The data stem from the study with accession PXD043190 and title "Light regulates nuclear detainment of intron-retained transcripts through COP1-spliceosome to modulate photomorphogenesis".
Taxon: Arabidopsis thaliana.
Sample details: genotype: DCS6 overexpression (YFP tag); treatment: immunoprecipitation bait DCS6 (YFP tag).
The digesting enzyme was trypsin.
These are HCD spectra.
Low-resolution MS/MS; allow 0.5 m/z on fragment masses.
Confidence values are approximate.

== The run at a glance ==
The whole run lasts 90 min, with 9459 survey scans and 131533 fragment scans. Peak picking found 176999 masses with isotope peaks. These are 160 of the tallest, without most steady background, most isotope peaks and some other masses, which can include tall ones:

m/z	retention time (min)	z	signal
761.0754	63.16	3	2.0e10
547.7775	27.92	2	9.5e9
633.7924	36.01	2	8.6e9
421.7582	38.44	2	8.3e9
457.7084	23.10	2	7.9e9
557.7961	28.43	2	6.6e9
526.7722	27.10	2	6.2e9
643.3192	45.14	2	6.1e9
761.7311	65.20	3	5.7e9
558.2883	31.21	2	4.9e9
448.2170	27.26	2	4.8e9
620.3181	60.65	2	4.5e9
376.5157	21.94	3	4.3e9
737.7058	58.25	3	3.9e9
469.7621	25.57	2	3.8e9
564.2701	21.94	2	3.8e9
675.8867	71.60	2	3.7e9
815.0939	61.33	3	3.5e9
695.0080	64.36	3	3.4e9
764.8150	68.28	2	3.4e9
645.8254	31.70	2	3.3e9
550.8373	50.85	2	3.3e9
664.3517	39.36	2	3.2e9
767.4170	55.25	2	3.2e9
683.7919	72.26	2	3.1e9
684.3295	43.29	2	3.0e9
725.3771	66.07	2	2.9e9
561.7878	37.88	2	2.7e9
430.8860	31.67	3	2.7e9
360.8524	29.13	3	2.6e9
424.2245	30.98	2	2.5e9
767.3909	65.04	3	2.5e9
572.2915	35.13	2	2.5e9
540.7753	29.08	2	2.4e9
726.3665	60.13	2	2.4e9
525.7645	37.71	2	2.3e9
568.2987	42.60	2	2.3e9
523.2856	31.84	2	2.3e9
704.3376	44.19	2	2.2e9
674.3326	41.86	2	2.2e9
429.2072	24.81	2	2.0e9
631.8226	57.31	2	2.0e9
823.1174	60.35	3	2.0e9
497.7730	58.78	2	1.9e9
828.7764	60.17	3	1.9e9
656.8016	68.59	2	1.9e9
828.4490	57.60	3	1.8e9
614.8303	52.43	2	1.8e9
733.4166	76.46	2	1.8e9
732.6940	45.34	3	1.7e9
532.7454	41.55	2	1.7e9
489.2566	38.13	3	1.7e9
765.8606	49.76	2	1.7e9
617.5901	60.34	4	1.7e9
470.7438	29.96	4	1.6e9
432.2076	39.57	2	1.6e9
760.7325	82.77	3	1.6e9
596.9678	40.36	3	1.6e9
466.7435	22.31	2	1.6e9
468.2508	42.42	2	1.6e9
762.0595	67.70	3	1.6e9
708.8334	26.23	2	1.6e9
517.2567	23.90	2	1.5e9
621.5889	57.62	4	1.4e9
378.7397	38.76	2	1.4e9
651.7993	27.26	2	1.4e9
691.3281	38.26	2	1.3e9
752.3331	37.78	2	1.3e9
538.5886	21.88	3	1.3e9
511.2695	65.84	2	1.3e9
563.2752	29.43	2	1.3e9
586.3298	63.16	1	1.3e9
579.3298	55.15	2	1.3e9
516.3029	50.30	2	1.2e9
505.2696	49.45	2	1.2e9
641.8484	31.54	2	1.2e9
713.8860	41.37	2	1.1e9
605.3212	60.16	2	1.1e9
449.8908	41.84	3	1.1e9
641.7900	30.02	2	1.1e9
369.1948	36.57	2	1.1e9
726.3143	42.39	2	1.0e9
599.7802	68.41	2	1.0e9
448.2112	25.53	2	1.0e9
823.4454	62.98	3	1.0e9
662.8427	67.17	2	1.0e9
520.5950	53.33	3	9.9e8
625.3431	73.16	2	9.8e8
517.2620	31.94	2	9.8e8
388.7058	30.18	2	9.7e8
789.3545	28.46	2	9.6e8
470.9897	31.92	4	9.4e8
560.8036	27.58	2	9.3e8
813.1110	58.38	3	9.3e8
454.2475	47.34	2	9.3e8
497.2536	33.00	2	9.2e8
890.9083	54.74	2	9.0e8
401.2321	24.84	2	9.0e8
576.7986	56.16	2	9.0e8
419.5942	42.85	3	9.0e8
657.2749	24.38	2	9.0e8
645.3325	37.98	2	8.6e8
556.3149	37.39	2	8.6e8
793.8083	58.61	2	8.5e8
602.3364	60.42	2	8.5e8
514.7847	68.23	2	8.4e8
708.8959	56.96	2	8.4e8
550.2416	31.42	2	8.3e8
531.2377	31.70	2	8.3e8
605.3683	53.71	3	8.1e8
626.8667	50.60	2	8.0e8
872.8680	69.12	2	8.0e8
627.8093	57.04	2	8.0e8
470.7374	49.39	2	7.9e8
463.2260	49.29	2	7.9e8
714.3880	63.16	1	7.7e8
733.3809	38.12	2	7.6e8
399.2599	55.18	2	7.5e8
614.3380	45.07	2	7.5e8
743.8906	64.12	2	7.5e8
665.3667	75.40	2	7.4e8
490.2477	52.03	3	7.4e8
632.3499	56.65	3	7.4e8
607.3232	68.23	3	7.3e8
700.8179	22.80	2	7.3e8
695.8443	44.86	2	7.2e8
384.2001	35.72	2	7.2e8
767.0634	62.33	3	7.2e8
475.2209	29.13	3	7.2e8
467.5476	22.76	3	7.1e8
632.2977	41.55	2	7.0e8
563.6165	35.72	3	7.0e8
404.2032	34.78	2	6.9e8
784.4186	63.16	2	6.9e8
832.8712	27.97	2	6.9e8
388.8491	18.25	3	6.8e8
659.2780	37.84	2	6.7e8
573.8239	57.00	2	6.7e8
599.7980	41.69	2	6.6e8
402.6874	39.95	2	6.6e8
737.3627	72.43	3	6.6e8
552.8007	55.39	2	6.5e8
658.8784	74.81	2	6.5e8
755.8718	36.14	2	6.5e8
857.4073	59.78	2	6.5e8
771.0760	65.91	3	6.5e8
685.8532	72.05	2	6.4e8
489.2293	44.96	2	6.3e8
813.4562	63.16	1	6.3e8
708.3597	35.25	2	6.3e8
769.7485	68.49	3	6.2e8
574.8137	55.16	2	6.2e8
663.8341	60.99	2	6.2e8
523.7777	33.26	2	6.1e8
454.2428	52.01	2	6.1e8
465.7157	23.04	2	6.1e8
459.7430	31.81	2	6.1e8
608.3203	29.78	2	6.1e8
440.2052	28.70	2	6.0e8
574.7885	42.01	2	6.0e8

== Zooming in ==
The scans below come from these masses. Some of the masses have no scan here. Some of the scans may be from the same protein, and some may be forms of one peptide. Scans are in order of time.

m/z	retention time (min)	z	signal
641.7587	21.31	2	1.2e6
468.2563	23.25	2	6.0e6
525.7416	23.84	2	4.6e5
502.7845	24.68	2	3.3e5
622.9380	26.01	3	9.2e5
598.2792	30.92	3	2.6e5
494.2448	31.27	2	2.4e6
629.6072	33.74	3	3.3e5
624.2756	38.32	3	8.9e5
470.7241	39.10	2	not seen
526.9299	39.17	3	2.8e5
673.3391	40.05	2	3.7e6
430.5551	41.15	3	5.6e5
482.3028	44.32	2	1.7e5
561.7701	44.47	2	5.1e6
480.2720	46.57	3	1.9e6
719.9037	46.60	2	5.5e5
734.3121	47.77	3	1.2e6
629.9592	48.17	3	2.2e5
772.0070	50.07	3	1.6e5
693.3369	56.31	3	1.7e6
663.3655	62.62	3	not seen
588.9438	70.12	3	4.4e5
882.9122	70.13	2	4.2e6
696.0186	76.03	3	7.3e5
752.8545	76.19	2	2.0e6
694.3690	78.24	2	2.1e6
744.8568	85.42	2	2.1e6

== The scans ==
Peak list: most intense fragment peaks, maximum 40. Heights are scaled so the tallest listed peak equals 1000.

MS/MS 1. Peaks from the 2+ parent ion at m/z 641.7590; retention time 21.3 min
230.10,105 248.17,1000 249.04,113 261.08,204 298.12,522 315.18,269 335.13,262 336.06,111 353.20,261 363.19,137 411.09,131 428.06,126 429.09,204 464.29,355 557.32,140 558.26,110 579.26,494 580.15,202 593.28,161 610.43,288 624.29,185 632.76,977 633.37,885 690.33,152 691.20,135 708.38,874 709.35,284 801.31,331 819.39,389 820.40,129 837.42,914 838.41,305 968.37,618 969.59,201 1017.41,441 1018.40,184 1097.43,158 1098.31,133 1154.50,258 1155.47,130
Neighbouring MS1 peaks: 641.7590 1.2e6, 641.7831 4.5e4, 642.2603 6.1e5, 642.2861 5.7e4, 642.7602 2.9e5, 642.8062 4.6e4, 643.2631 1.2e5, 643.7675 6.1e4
Proposed peptide: QGEMEEDTDTK
Reliability: 99%
Peak annotations:
230.10: y2-H2O
248.17: y2
298.12: b3-NH3
315.18: b3
363.19: y3
428.06: b4-H2O
429.09: b4-NH3
464.29: y4
557.32: b5-H2O
579.26: y5
580.15: y5+i
632.76: parent-H2O²⁺
690.33: y6-H2O
708.38: y6
709.35: y6+i
801.31: b7-H2O
819.39: b7
837.42: y7
838.41: y7+i
968.37: y8
1017.41: b9-H2O
1097.43: y9
1098.31: y9+i
1154.50: y10
1155.47: y10+i

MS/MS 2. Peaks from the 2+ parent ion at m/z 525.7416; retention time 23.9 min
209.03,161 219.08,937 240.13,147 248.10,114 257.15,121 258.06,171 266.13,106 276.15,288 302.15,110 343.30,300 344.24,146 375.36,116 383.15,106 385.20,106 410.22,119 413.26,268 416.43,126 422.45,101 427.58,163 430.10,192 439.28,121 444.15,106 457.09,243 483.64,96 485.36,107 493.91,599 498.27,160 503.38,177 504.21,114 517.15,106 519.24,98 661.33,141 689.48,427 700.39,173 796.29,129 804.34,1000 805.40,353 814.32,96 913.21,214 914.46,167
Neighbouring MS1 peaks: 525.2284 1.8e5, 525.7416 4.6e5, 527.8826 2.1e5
Proposed peptide: M(ox)VDADQVEK
Reliability: 99%
Peak annotations:
219.08: a2
276.15: y2
375.36: y3
485.36: y4-H2O
503.38: y4
689.48: y6
804.34: y7
805.40: y7+i

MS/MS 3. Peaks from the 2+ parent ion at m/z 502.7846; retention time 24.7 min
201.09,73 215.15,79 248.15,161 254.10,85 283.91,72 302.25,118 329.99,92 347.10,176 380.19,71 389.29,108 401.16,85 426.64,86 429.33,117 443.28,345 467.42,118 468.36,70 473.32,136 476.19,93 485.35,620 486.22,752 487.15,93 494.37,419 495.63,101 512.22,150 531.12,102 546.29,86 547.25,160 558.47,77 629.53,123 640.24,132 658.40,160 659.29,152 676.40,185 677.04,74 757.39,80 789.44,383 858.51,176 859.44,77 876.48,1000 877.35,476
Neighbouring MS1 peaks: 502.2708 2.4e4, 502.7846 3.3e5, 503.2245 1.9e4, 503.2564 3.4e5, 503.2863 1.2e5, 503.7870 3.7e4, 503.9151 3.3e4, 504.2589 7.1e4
Proposed peptide: KSLEAEVTK
Reliability: 99%
Peak annotations:
248.15: y2
347.10: y3
476.19: y4
512.22: b5-NH3
547.25: y5
640.24: b6-H2O
658.40: b6
676.40: y6
757.39: b7
789.44: y7
858.51: b8
876.48: y8
877.35: y8+i

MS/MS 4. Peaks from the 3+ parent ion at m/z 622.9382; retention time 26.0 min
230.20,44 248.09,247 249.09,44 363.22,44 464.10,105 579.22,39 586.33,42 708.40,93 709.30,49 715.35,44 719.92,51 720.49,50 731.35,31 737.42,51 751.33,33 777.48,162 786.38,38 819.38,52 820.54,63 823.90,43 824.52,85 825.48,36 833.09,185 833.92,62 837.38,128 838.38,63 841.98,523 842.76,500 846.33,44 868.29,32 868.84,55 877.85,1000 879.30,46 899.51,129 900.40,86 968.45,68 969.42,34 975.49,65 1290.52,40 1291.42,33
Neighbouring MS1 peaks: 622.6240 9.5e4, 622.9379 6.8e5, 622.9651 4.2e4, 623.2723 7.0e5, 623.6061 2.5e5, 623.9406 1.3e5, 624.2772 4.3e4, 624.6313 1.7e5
Against scan 1, the neutral mass is about 584.29 Da heavier. Recurring here: scan 1's y2, y3, y4, y5, y6, y7 and y8. Moved by the same mass: that scan's b3 to 899.51 (b8 here).
Proposed peptide: LAEDRQGEMEEDTDTK
Reliability: 99%
Peak annotations:
230.20: y2-H2O
248.09: y2
363.22: y3
464.10: y4
579.22: y5
708.40: y6
709.30: y6+i
719.92: y12²⁺
777.48: y13²⁺
819.38: y7-H2O
833.09: y14-H2O²⁺
837.38: y7
838.38: y7+i
841.98: y14²⁺
877.85: y15²⁺
899.51: b8
900.40: b8+i
968.45: y8
969.42: y8+i

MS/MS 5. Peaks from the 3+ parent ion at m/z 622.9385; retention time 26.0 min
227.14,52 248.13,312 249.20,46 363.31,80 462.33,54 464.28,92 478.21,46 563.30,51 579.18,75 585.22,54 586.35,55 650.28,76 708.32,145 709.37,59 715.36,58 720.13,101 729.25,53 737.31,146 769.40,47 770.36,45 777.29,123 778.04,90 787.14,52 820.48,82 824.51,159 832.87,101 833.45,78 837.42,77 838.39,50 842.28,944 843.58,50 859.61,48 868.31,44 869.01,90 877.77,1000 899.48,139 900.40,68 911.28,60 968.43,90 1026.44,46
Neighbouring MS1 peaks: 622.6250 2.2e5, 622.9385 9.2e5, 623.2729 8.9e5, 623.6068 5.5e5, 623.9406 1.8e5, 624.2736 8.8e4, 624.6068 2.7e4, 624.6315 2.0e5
The same precursor as scan 4 and at about the same time. The peaks in common include that scan's y4, y6, y7, y8, y12²⁺, y13²⁺, y14²⁺ and y15²⁺.
Proposed peptide: LAEDRQGEMEEDTDTK
Reliability: 99%
Peak annotations:
248.13: y2
363.31: y3
464.28: y4
708.32: y6
709.37: y6+i
720.13: y12²⁺
777.29: y13²⁺
832.87: y14-H2O²⁺
837.42: y7
838.39: y7+i
842.28: y14²⁺
877.77: y15²⁺
899.48: b8
900.40: b8+i
968.43: y8

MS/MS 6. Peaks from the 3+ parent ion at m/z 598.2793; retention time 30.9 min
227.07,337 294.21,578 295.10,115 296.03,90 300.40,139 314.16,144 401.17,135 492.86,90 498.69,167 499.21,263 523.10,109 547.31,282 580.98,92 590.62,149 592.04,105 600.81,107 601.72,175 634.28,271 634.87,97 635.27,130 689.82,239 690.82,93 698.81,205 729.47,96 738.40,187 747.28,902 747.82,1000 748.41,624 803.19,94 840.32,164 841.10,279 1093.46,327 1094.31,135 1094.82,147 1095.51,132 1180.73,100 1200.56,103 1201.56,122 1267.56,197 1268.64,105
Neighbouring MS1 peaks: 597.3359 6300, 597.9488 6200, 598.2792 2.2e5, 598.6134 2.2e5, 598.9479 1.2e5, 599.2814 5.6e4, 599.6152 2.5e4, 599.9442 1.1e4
Proposed peptide: LGEPESSPSEKENDFK
Reliability: 99%
Peak annotations:
294.21: y2
300.40: b3
523.10: y4
547.31: y9²⁺
590.62: y10²⁺
634.28: y11²⁺ or y5-H2O
689.82: y12-H2O²⁺
698.81: y12²⁺
738.40: y13-H2O²⁺
747.82: y13²⁺
840.32: y15²⁺
1093.46: y9
1094.31: y9+i
1180.73: y10
1267.56: y11
1268.64: y11+i

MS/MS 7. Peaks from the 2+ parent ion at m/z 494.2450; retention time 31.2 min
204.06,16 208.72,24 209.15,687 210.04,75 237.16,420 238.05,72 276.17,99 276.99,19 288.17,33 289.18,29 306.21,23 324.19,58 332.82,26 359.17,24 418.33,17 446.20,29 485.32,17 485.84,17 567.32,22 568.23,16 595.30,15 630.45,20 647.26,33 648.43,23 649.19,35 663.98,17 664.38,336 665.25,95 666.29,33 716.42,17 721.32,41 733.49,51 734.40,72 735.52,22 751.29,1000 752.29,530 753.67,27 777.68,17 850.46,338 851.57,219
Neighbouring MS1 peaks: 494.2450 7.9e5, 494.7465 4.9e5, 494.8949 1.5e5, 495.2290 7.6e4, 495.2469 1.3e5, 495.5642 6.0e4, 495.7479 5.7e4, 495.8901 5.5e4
Proposed peptide: HVSPGGFMR
Reliability: 99%
Peak annotations:
209.15: a2
237.16: b2
288.17: y2-H2O
324.19: b3
567.32: y5
647.26: y6-NH3
664.38: y6
665.25: y6+i
733.49: y7-H2O
734.40: y7-NH3
735.52: y7-NH3+i
751.29: y7
752.29: y7+i
850.46: y8
851.57: y8+i

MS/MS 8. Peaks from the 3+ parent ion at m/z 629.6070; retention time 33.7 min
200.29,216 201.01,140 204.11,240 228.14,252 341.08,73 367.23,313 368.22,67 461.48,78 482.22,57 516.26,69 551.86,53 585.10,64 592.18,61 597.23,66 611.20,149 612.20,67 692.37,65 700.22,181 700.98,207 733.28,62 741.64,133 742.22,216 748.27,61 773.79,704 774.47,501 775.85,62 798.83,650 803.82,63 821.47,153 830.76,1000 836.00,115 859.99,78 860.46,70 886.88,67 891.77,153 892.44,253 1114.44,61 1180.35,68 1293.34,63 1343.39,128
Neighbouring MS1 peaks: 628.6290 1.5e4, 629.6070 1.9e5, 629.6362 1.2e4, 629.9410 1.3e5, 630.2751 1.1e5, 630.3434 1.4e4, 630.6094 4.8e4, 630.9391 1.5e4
Proposed peptide: NLIM(ox)SEGRDEDEDYGK
Reliability: 99%
Peak annotations:
204.11: y2
228.14: b2
341.08: b3
367.23: y3
368.22: y3+i
482.22: y4
592.18: y10²⁺
611.20: y5
612.20: y5+i
700.22: y12²⁺
733.28: a7
773.79: y13²⁺
821.47: y14-H2O²⁺
830.76: y14²⁺
886.88: y15²⁺

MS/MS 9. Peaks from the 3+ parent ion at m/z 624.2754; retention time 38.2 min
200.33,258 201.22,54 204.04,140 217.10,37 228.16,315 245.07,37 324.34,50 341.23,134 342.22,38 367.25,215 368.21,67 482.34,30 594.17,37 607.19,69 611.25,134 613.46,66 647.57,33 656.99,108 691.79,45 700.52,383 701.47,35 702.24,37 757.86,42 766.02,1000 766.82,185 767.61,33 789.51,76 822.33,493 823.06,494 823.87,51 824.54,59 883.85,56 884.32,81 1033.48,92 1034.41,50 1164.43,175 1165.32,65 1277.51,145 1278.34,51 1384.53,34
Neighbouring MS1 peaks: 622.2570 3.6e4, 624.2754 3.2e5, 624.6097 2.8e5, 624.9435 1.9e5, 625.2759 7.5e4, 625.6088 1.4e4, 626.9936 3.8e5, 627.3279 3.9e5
Compared with scan 8, the neutral mass is about 15.99 Da lighter. The peaks in common include that scan's b2, b3, y2, y3, y4, y5 and y12²⁺. Moved by the same mass, divided by the ion's charge: that scan's y13²⁺ to 766.02, y14²⁺ to 822.33.
Proposed peptide: NLIMSEGRDEDEDYGK
Reliability: 99%
Peak annotations:
204.04: y2
228.16: b2
341.23: b3
367.25: y3
368.21: y3+i
482.34: y4
594.17: y5-NH3
611.25: y5
656.99: y11²⁺
700.52: y12²⁺
766.02: y13²⁺
822.33: y14²⁺

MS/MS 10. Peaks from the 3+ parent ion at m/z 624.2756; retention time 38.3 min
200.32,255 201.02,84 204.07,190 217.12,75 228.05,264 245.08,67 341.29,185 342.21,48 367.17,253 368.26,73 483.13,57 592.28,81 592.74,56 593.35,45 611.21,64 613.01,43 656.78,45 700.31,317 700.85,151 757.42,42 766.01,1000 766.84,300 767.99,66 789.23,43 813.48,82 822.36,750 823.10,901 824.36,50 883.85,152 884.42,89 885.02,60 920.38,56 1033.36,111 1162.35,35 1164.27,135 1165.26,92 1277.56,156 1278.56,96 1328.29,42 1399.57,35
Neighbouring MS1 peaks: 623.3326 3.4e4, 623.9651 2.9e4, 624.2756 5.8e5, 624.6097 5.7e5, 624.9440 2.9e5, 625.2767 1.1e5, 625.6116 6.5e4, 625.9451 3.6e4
The same precursor as scan 9 and at about the same time. Shared peaks include that scan's b3, y2, y3, y5, y11²⁺, y12²⁺, y13²⁺ and y14²⁺.
Proposed peptide: NLIMSEGRDEDEDYGK
Reliability: 99%
Peak annotations:
204.07: y2
228.05: b2
341.29: b3
367.17: y3
368.26: y3+i
592.28: y10²⁺
611.21: y5
656.78: y11²⁺
700.31: y12²⁺
766.01: y13²⁺
813.48: y14-H2O²⁺
822.36: y14²⁺
884.42: b8-NH3
1399.57: y12

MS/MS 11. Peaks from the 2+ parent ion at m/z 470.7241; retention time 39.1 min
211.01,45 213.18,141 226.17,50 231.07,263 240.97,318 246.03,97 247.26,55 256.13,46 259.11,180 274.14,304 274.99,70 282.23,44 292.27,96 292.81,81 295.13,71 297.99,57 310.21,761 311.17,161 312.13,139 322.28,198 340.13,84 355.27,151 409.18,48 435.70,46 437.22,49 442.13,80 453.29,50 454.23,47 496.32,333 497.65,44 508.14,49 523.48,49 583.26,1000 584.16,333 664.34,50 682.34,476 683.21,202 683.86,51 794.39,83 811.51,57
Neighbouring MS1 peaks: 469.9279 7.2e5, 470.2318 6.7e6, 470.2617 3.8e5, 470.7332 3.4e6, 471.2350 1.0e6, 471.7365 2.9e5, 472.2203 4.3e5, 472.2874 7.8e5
Proposed peptide: EEVSWYK
Reliability: 99%
Peak annotations:
231.07: a2
259.11: b2
292.27: y4²⁺ or y2-H2O
310.21: y2
340.13: b3-H2O
496.32: y3
583.26: y4
584.16: y4+i
664.34: y5-H2O
682.34: y5
683.21: y5+i
794.39: b6
811.51: y6

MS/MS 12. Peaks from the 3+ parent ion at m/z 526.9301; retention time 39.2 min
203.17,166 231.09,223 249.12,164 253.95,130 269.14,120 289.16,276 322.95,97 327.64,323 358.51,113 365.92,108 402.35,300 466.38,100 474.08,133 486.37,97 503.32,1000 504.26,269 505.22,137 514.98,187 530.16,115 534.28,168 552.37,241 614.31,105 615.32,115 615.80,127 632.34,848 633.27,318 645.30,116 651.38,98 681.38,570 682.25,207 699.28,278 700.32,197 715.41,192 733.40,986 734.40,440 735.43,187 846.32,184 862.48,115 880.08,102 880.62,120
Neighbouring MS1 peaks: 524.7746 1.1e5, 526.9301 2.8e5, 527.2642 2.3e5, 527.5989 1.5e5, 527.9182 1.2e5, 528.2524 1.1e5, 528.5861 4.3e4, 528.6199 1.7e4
Proposed peptide: EGKGPTEFTETLNR
Reliability: 99%
Peak annotations:
289.16: y2
402.35: y3
474.08: b9²⁺
503.32: y4
504.26: y4+i
552.37: b6-H2O
614.31: y5-H2O
615.32: y5-NH3
632.34: y5
633.27: y5+i
699.28: b7
715.41: y6-H2O
733.40: y6
734.40: y6+i
846.32: b8
862.48: y7-H2O

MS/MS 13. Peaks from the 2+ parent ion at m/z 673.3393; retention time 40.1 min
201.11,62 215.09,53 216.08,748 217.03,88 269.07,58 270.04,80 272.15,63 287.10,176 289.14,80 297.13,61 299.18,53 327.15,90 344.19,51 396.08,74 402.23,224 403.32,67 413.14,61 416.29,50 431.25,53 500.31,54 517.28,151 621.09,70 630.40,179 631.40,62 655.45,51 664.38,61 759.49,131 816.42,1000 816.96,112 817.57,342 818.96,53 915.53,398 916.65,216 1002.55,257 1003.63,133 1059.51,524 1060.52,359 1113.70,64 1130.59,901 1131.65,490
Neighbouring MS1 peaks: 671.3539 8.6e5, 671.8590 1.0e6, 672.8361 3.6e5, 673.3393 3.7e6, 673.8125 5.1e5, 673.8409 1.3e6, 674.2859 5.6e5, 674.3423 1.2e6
Proposed peptide: SQAGSVGEIDINR
Reliability: 99%
Peak annotations:
216.08: b2
269.07: b3-H2O
270.04: b3-NH3
272.15: y2-NH3
287.10: b3
289.14: y2
327.15: b4-NH3
344.19: b4
402.23: y3
413.14: b5-H2O
431.25: b5
500.31: y4-NH3
517.28: y4
630.40: y5
631.40: y5+i
664.38: parent-H2O²⁺
759.49: y6
816.42: y7
915.53: y8
916.65: y8+i
1002.55: y9
1003.63: y9+i
1059.51: y10
1060.52: y10+i
1113.70: y11-NH3
1130.59: y11
1131.65: y11+i

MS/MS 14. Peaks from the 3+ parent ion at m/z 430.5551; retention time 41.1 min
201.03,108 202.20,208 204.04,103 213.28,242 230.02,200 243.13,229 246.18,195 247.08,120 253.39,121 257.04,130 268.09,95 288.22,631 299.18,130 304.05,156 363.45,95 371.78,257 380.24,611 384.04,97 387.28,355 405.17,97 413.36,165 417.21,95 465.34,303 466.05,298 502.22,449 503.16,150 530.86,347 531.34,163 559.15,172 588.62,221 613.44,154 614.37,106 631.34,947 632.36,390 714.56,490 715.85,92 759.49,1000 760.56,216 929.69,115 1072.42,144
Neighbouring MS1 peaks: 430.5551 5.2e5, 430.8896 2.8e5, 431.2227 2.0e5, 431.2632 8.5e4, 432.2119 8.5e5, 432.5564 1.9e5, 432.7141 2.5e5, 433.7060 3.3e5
Proposed peptide: NDMGIKEDVLR
Reliability: 99%
Peak annotations:
202.20: a2
230.02: b2
288.22: y2
380.24: y6²⁺
387.28: y3
465.34: y8²⁺
502.22: y4
503.16: y4+i
530.86: y9²⁺
588.62: y10²⁺
631.34: y5
632.36: y5+i
759.49: y6
760.56: y6+i
929.69: y8

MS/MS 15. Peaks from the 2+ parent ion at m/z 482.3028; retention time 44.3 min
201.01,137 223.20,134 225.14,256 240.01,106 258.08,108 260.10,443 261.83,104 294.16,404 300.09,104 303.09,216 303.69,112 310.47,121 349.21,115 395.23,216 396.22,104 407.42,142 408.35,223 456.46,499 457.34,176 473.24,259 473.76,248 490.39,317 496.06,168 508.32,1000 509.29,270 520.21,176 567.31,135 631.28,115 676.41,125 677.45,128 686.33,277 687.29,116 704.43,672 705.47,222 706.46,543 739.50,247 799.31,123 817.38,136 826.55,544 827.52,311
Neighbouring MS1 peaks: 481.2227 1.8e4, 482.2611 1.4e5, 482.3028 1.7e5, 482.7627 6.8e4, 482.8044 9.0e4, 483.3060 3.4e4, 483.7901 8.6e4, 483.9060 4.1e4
Proposed peptide: HSGLLPVIK
Reliability: 99%
Peak annotations:
225.14: b2
260.10: y2
395.23: b4
456.46: y4
457.34: y4+i
473.24: parent-H2O²⁺
490.39: b5-H2O
508.32: b5
509.29: b5+i
676.41: a7
686.33: b7-H2O
687.29: b7-H2O+i
704.43: b7
705.47: b7+i
739.50: y7
817.38: b8
826.55: y8
827.52: y8+i

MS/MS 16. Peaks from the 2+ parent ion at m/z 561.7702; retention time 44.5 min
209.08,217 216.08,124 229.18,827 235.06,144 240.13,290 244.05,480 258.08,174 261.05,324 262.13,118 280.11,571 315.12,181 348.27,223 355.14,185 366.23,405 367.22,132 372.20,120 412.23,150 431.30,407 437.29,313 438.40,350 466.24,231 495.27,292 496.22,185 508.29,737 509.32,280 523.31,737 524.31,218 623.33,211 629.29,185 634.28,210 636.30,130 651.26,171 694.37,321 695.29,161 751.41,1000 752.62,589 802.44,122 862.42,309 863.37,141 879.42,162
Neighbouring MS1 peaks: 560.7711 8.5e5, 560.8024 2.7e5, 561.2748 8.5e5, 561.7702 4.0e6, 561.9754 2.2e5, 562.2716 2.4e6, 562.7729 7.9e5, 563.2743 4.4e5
Proposed peptide: GGEQGWAAHPL
Reliability: 99%
Peak annotations:
216.08: a3
229.18: y2
244.05: b3
355.14: b4-NH3
366.23: y3
367.22: y3+i
372.20: b4
412.23: b5-NH3
437.29: y4
508.29: y5
509.32: y5+i
694.37: y6
695.29: y6+i
751.41: y7
879.42: y8

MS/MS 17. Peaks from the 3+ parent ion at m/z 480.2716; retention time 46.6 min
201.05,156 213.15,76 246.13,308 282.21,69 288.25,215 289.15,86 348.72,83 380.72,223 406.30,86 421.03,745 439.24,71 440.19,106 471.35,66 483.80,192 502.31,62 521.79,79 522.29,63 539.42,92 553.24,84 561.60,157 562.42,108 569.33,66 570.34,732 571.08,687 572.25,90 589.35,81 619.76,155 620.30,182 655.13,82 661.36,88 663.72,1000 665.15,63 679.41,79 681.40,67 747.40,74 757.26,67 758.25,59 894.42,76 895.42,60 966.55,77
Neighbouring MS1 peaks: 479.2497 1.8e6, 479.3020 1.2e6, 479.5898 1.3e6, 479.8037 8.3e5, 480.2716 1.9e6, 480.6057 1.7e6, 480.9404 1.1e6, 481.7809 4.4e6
Proposed peptide: ISVPSDLRPVEAR
Reliability: 99%
Peak annotations:
201.05: b2
246.13: y2
380.72: y10³⁺
421.03: y7²⁺
521.79: y9²⁺
553.24: y5-H2O
570.34: y10²⁺
571.08: y5
572.25: y5+i
620.30: y11²⁺
663.72: y12²⁺

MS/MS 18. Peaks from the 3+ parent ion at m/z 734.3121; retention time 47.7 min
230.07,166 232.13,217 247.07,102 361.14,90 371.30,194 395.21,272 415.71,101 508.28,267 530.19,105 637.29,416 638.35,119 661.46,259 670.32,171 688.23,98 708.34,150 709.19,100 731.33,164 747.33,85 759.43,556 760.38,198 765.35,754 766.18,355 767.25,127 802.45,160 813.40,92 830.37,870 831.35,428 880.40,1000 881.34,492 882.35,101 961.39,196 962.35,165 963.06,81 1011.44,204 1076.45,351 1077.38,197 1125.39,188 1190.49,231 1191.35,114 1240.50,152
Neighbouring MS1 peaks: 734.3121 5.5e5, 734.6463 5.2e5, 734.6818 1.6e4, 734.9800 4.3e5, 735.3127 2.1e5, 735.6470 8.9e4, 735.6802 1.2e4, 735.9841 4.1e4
Proposed peptide: EREDASAAMDNMDGAELYGR
Reliability: 99%
Peak annotations:
232.13: y2
395.21: y3
415.71: b8²⁺
508.28: y4
530.19: b4
637.29: y5
638.35: y5+i
661.46: b12²⁺
670.32: b6-H2O
688.23: b6
708.34: y6
731.33: a7
747.33: b14²⁺ or y7-H2O
759.43: b7
760.38: b7+i
765.35: y7
766.18: y7+i
813.40: b8-NH3
830.37: b8
831.35: b8+i
880.40: y8
881.34: y8+i
961.39: b9
1011.44: y9
1076.45: b10
1077.38: b10+i
1125.39: y10
1190.49: b11
1191.35: b11+i
1240.50: y11

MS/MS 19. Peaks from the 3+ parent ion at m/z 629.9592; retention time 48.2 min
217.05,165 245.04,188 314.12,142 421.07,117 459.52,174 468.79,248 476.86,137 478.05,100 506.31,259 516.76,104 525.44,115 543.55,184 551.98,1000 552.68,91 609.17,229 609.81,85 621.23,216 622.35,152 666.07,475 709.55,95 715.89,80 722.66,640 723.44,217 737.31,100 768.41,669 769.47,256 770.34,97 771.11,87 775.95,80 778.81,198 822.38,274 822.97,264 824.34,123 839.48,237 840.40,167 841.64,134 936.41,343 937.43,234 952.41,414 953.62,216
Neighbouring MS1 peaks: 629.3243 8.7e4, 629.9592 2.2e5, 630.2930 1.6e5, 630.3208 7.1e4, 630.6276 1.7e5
Proposed peptide: TNDQHLDQPAFDTVMR
Reliability: 99%
Peak annotations:
314.12: b3-NH3
468.79: y8²⁺
476.86: b8²⁺
506.31: y4
525.44: b9²⁺
551.98: b10-H2O²⁺
621.23: y5
768.41: y6
769.47: y6+i
822.38: y7-NH3
824.34: b7
839.48: y7
936.41: y8
937.43: y8+i
952.41: b8

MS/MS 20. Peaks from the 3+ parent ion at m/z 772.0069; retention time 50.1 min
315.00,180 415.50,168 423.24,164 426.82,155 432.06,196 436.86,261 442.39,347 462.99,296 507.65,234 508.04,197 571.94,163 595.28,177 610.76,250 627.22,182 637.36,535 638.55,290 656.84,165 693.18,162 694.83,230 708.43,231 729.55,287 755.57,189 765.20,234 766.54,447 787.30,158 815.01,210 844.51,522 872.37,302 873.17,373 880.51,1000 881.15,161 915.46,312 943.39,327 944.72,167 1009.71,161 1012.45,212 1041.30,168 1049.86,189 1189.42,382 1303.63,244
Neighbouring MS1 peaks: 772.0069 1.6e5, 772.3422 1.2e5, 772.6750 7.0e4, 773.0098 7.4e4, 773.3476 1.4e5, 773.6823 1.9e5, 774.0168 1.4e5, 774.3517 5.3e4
Relative to scan 18, this peptide measures about 113.08 Da heavier. Recurring here: scan 18's y4, y5, y6, y7 and y8. Shifted by that mass: scan 18's b7 to 872.37 (b8 here), b8 to 943.39 (b9 here), b10 to 1189.42 (b11 here), b11 to 1303.63 (b12 here).
Proposed peptide: LEREDASAAMDNMDGAELYGR
Reliability: 90%
Peak annotations:
436.86: b8²⁺
508.04: y4
595.28: b11²⁺
637.36: y5
638.55: y5+i
708.43: y6
765.20: y7
872.37: b8
880.51: y8
915.46: a9
943.39: b9
1189.42: b11
1303.63: b12

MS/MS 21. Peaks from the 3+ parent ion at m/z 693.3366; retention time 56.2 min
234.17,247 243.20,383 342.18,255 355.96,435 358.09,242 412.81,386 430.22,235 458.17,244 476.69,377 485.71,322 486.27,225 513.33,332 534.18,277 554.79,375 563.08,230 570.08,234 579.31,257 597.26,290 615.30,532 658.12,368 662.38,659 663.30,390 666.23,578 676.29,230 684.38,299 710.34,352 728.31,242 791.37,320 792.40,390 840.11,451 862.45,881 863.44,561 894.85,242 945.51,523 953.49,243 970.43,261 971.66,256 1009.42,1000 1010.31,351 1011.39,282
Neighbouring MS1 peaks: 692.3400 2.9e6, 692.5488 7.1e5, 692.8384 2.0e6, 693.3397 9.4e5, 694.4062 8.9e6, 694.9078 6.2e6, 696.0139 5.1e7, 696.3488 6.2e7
Proposed peptide: EKDEIINQVM(ox)AEGEELSK
Reliability: 99%
Peak annotations:
234.17: y2
485.71: b8²⁺
554.79: y10²⁺
597.26: b5-H2O
615.30: b5
662.38: y6
676.29: y12²⁺
710.34: b6-H2O
728.31: b6 or b13-H2O²⁺
791.37: y7
862.45: y8
863.44: y8+i
953.49: b8-NH3
970.43: b8
1009.42: y9
1010.31: y9+i

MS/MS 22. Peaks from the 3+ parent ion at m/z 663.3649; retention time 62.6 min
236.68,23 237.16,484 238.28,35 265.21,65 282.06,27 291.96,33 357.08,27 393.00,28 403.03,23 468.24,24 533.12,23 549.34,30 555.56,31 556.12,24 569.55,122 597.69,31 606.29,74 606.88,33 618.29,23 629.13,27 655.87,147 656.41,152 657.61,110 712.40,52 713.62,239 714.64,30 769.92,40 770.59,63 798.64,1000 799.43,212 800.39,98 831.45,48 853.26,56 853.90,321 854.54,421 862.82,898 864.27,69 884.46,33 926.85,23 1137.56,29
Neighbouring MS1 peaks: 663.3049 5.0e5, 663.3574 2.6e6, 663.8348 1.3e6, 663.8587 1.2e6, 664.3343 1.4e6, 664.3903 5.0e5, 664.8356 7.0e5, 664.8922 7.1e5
Proposed peptide: TYQGIDVTLREPLVIDR
Reliability: 99%
Peak annotations:
237.16: a2
265.21: b2
393.00: b3
556.12: y9²⁺
569.55: y15-H2O³⁺
606.29: y10²⁺
655.87: y11²⁺
712.40: y6
713.62: y12²⁺
769.92: y13²⁺
798.64: y14²⁺
862.82: y15²⁺

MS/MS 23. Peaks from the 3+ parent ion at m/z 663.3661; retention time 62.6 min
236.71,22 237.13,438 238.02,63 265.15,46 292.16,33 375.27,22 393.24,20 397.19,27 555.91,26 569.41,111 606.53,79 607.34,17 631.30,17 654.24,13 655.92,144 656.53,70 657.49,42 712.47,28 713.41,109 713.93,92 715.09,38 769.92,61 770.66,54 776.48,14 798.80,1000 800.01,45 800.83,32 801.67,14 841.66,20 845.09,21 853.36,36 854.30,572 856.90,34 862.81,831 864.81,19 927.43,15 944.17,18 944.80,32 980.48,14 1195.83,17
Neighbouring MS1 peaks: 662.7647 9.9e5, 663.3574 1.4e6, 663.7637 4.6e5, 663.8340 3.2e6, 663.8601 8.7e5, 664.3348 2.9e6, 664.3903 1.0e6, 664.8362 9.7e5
The same precursor as scan 22 and at about the same time. Shared peaks include scan 22's y6, y9²⁺, y10²⁺, y11²⁺, y12²⁺, y13²⁺, y14²⁺ and y15²⁺.
Proposed peptide: TYQGIDVTLREPLVIDR
Reliability: 99%
Peak annotations:
237.13: a2
265.15: b2
375.27: b3-H2O
393.24: b3
555.91: y9²⁺
569.41: y15-H2O³⁺
606.53: y10²⁺
655.92: y11²⁺
712.47: y6
713.41: y12²⁺
769.92: y13²⁺
798.80: y14²⁺
862.81: y15²⁺

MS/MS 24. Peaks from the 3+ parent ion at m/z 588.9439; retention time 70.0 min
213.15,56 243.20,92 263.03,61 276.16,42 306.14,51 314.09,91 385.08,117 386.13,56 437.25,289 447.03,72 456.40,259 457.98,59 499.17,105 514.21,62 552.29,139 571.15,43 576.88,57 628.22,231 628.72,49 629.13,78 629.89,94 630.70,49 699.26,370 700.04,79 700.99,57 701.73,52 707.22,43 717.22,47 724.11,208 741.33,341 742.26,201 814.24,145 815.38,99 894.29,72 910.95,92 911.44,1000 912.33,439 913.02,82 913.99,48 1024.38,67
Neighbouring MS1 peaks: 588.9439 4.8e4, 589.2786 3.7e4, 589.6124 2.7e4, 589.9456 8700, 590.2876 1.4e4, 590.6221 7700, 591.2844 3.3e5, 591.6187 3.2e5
Proposed peptide: NQAAENLLPDFDFDR
Reliability: 99%
Peak annotations:
243.20: b2
314.09: b3
385.08: b4
437.25: y3
456.40: y7²⁺
514.21: b5
552.29: y4
628.22: b6
699.26: y5
741.33: b7
742.26: b7+i
814.24: y6
815.38: y6+i
894.29: y7-NH3
911.44: y7
912.33: y7+i
1024.38: y8

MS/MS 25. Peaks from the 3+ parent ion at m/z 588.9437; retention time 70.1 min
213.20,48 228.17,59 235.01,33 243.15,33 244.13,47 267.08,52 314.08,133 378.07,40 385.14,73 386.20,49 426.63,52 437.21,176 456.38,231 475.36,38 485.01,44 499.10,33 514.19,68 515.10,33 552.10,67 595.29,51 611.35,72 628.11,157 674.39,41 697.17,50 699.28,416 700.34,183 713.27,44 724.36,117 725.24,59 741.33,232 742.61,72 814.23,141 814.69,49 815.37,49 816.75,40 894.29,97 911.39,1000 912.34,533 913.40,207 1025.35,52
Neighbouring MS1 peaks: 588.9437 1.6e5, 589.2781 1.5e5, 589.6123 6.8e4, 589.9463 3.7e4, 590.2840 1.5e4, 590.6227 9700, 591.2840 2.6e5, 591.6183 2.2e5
Same precursor as scan 24 and at about the same time. The peaks in common include that scan's b6, b7, y3, y4, y5, y6, y7 and y7²⁺.
Proposed peptide: NQAAENLLPDFDFDR
Reliability: 99%
Peak annotations:
243.15: b2
314.08: b3
385.14: b4
437.21: y3
456.38: y7²⁺
514.19: b5
552.10: y4
628.11: b6
699.28: y5
700.34: y5+i
724.36: b7-NH3
725.24: b7-NH3+i
741.33: b7
814.23: y6
894.29: y7-NH3
911.39: y7
912.34: y7+i

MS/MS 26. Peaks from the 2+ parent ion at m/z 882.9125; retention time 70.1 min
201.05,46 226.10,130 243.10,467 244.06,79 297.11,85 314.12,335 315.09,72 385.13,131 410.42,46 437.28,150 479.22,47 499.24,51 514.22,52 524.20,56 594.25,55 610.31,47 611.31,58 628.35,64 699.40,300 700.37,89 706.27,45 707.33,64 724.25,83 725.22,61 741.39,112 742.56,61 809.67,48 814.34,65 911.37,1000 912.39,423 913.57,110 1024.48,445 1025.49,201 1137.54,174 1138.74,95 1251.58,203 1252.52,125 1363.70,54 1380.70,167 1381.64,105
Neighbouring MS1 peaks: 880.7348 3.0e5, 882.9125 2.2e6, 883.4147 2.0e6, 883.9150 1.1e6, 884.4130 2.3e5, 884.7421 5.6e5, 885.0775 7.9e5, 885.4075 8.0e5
The same neutral mass as scan 24, at another charge and at about the same time. Shared peaks include that scan's b5, b6, b7, y3, y5, y6, y7 and y8.
Proposed peptide: NQAAENLLPDFDFDR
Reliability: 99%
Peak annotations:
226.10: b2-NH3
243.10: b2
297.11: b3-NH3
314.12: b3
385.13: b4
437.28: y3
514.22: b5
610.31: b6-H2O
611.31: b6-NH3
628.35: b6
699.40: y5
700.37: y5+i
724.25: b7-NH3
741.39: b7
742.56: b7+i
814.34: y6
911.37: y7
912.39: y7+i
1024.48: y8
1025.49: y8+i
1137.54: y9
1138.74: y9+i
1251.58: y10
1252.52: y10+i
1363.70: y11-NH3
1380.70: y11
1381.64: y11+i

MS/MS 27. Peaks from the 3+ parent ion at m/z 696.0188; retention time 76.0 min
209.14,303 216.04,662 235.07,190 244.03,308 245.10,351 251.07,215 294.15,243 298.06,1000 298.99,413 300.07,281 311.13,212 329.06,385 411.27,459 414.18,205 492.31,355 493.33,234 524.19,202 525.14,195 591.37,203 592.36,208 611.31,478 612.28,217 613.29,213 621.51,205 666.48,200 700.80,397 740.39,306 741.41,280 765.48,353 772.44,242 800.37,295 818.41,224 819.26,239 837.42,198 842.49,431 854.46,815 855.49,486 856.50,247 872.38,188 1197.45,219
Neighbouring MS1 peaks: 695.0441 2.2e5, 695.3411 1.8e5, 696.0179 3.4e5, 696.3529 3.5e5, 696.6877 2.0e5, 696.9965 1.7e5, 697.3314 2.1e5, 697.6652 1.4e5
Proposed peptide: NTLYVGGLADEVNESILHAA
Reliability: 99%
Peak annotations:
216.04: b2
298.06: y3
311.13: b3-H2O
329.06: b3
411.27: y4
492.31: b4
524.19: y5
591.37: b5
611.31: y6
612.28: y6+i
740.39: y7
800.37: b8-H2O
818.41: b8
837.42: y8-NH3
854.46: y8
855.49: y8+i
872.38: b9-NH3
1197.45: y11

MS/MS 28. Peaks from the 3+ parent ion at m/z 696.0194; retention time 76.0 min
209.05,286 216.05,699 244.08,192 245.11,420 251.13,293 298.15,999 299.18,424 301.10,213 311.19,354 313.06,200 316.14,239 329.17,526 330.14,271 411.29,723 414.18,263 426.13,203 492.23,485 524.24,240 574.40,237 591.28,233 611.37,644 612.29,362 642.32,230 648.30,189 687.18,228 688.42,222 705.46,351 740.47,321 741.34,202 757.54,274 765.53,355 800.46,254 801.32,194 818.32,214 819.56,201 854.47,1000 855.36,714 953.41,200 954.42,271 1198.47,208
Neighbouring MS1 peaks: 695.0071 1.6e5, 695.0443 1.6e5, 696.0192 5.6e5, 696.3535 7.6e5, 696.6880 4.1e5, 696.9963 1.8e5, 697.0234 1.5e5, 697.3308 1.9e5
Same precursor as scan 27 and at about the same time. Shared peaks include scan 27's b5, b8, y3, y4, y5, y6, y7 and y8.
Proposed peptide: NTLYVGGLADEVNESILHAA
Reliability: 99%
Peak annotations:
216.05: b2
298.15: y3
301.10: a3
311.19: b3-H2O
329.17: b3
411.29: y4
492.23: b4
524.24: y5
591.28: b5
611.37: y6
648.30: b6
705.46: b7
740.47: y7
800.46: b8-H2O
818.32: b8
854.47: y8
953.41: y9
954.42: b18-H2O²⁺

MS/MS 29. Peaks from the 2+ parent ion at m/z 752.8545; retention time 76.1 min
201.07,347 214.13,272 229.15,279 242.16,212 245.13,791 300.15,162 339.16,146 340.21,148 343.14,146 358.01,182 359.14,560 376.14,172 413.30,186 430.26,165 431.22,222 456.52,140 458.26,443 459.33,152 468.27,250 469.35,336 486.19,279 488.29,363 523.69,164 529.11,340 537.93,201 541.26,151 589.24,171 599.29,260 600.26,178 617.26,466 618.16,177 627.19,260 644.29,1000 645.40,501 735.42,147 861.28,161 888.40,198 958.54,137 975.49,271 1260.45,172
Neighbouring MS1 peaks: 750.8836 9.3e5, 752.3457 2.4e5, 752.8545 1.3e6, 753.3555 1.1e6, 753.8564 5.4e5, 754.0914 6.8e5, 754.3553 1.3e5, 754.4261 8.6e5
Proposed peptide: QIDEMPM(ox)NVADLI
Reliability: 99%
Peak annotations:
214.13: a2
242.16: b2
245.13: y2
339.16: b3-H2O
340.21: b3-NH3
343.14: y3-NH3
413.30: y4-H2O
431.22: y4
458.26: a4
468.27: b4-H2O
486.19: b4
589.24: a5
599.29: b5-H2O
617.26: b5
618.16: b5+i
644.29: y6
645.40: y6+i
861.28: b7
888.40: y8
975.49: b8
1260.45: b11

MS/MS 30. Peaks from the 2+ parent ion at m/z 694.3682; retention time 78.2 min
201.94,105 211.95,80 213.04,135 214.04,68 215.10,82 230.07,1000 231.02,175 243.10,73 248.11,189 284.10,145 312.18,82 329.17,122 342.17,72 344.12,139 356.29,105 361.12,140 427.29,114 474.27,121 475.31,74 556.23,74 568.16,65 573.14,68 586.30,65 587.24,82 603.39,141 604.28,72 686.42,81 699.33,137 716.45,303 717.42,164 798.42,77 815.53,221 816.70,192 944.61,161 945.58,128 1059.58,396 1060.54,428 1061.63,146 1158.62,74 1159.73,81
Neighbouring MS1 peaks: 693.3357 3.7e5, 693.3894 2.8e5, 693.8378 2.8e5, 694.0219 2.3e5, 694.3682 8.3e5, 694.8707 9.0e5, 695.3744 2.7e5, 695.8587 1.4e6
Proposed peptide: DNVDEVIELITK
Reliability: 99%
Peak annotations:
201.94: a2
211.95: b2-H2O
213.04: b2-NH3
230.07: b2
248.11: y2
312.18: b3-NH3
329.17: b3
344.12: y3-NH3
361.12: y3
474.27: y4
556.23: b5-NH3
573.14: b5
586.30: y5-NH3
603.39: y5
604.28: y5+i
699.33: y6-NH3
716.45: y6
717.42: y6+i
798.42: y7-NH3
815.53: y7
944.61: y8
1059.58: y9
1158.62: y10

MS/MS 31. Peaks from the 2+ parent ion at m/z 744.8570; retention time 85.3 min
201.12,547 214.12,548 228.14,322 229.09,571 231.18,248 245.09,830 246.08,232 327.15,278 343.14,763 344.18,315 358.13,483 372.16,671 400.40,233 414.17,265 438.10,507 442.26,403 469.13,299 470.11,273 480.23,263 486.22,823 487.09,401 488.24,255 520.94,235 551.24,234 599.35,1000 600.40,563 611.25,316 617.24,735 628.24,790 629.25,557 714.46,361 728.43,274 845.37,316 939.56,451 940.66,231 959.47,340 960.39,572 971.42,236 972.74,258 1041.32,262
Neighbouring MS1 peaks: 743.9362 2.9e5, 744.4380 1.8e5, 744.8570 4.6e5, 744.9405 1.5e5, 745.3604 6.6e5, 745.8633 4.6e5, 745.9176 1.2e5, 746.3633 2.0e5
Against scan 29, this peptide measures about 16.00 Da lighter. Recurring here: that scan's b4, b5 and y2. Moved by the same mass: scan 29's b7 to 845.37, b8 to 959.47.
Proposed peptide: QIDEMPMNVADLI
Reliability: 99%
Peak annotations:
214.12: a2
245.09: y2
469.13: b4-NH3
486.22: b4
599.35: b5-H2O
617.24: b5
714.46: b6
845.37: b7
959.47: b8

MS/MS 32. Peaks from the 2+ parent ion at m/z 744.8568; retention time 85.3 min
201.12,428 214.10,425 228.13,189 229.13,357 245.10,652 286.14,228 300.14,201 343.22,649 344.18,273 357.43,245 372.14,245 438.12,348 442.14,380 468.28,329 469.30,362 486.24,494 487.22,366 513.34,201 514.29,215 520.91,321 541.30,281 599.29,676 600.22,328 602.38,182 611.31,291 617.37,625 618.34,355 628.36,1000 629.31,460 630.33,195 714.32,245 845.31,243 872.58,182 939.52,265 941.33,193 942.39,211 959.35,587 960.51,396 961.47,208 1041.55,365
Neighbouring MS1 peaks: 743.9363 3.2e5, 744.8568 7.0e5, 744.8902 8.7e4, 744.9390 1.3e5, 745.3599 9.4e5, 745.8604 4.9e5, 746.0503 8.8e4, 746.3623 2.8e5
The same precursor as scan 31 and at about the same time. Recurring here: scan 31's b4, b5, b6, b7, b8 and y2.
Proposed peptide: QIDEMPMNVADLI
Reliability: 99%
Peak annotations:
214.10: a2
228.13: y2-NH3
245.10: y2
468.28: b4-H2O
486.24: b4
599.29: b5-H2O
600.22: b5-H2O+i
617.37: b5
714.32: b6
845.31: b7
872.58: y8
941.33: b8-H2O
942.39: b8-NH3
959.35: b8
960.51: b8+i

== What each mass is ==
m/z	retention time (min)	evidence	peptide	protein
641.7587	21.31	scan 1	QGEMEEDTDTK	hypothetical protein (A0A178WKP3)
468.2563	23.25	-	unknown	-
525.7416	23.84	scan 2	M(ox)VDADQVEK	RPL31
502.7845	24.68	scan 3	KSLEAEVTK	AtTam37 zinc finger domain-containing protein (Q9FN40)
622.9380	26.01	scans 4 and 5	LAEDRQGEMEEDTDTK	hypothetical protein (A0A178WKP3)
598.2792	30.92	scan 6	LGEPESSPSEKENDFK	hypothetical protein (A0A7G2E6M3)
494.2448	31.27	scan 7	HVSPGGFMR	HER2
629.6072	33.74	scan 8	NLIM(ox)SEGRDEDEDYGK	BPG2
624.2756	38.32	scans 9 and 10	NLIMSEGRDEDEDYGK	BPG2
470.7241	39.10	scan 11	EEVSWYK	RPL35AA
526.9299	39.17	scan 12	EGKGPTEFTETLNR	Endoglucanase (A0A7G2DYX9)
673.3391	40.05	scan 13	SQAGSVGEIDINR	HER2
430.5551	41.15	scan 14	NDMGIKEDVLR	EIF4A3
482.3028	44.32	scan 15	HSGLLPVIK	HEN2
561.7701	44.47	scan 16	GGEQGWAAHPL	hypothetical protein (A0A178WKP3)
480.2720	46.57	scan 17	ISVPSDLRPVEAR	HEN2
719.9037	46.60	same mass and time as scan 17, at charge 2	ISVPSDLRPVEAR	HEN2
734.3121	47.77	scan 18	EREDASAAMDNMDGAELYGR	hypothetical protein (A0A178WKP3)
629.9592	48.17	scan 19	TNDQHLDQPAFDTVMR	GDI2
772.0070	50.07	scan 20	LEREDASAAMDNMDGAELYGR	hypothetical protein (A0A178WKP3)
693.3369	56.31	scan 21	EKDEIINQVM(ox)AEGEELSK	GC5
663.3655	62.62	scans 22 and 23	TYQGIDVTLREPLVIDR	BPG2
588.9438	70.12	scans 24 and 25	NQAAENLLPDFDFDR	BPG2
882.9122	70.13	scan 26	NQAAENLLPDFDFDR	BPG2
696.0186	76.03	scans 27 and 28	NTLYVGGLADEVNESILHAA	hypothetical protein (A0A178WKP3)
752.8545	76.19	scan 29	QIDEMPM(ox)NVADLI	EIF4A3
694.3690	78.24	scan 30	DNVDEVIELITK	GYRA
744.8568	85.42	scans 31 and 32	QIDEMPMNVADLI	EIF4A3

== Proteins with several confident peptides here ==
- Scans 1, 4, 5, 16, 18, 20, 27 and 28: 6 peptides of hypothetical protein (At1g13690, A0A178WKP3). These scans cover residues 13-32, 62-82, 96-106 and 145-160 of its 177 residues.
- Scans 7 and 13: 2 peptides of GroES-like zinc-binding alcohol dehydrogenase family protein (HER2, F4KAS6). These scans cover residues 49-57 and 347-359 of its 427 residues.
- Scans 8, 9, 10, 22, 23, 24, 25 and 26: 3 peptides of GTP-binding protein BRASSINAZOLE INSENSITIVE PALE GREEN 2, chloroplastic (BPG2, Q8W4I6). These scans cover residues 80-95, 256-270 and 597-613 of its 660 residues.
- Scans 14, 29, 31 and 32: 2 peptides of Eukaryotic initiation factor 4A-III homolog (EIF4A3, Q94A52). These scans cover residues 38-48 and 396-408 of its 408 residues.
- Scans 15 and 17: 2 peptides of DExH-box ATP-dependent RNA helicase DExH10 (HEN2, Q9ZVW2). These scans cover residues 406-414 and 697-709 of its 995 residues.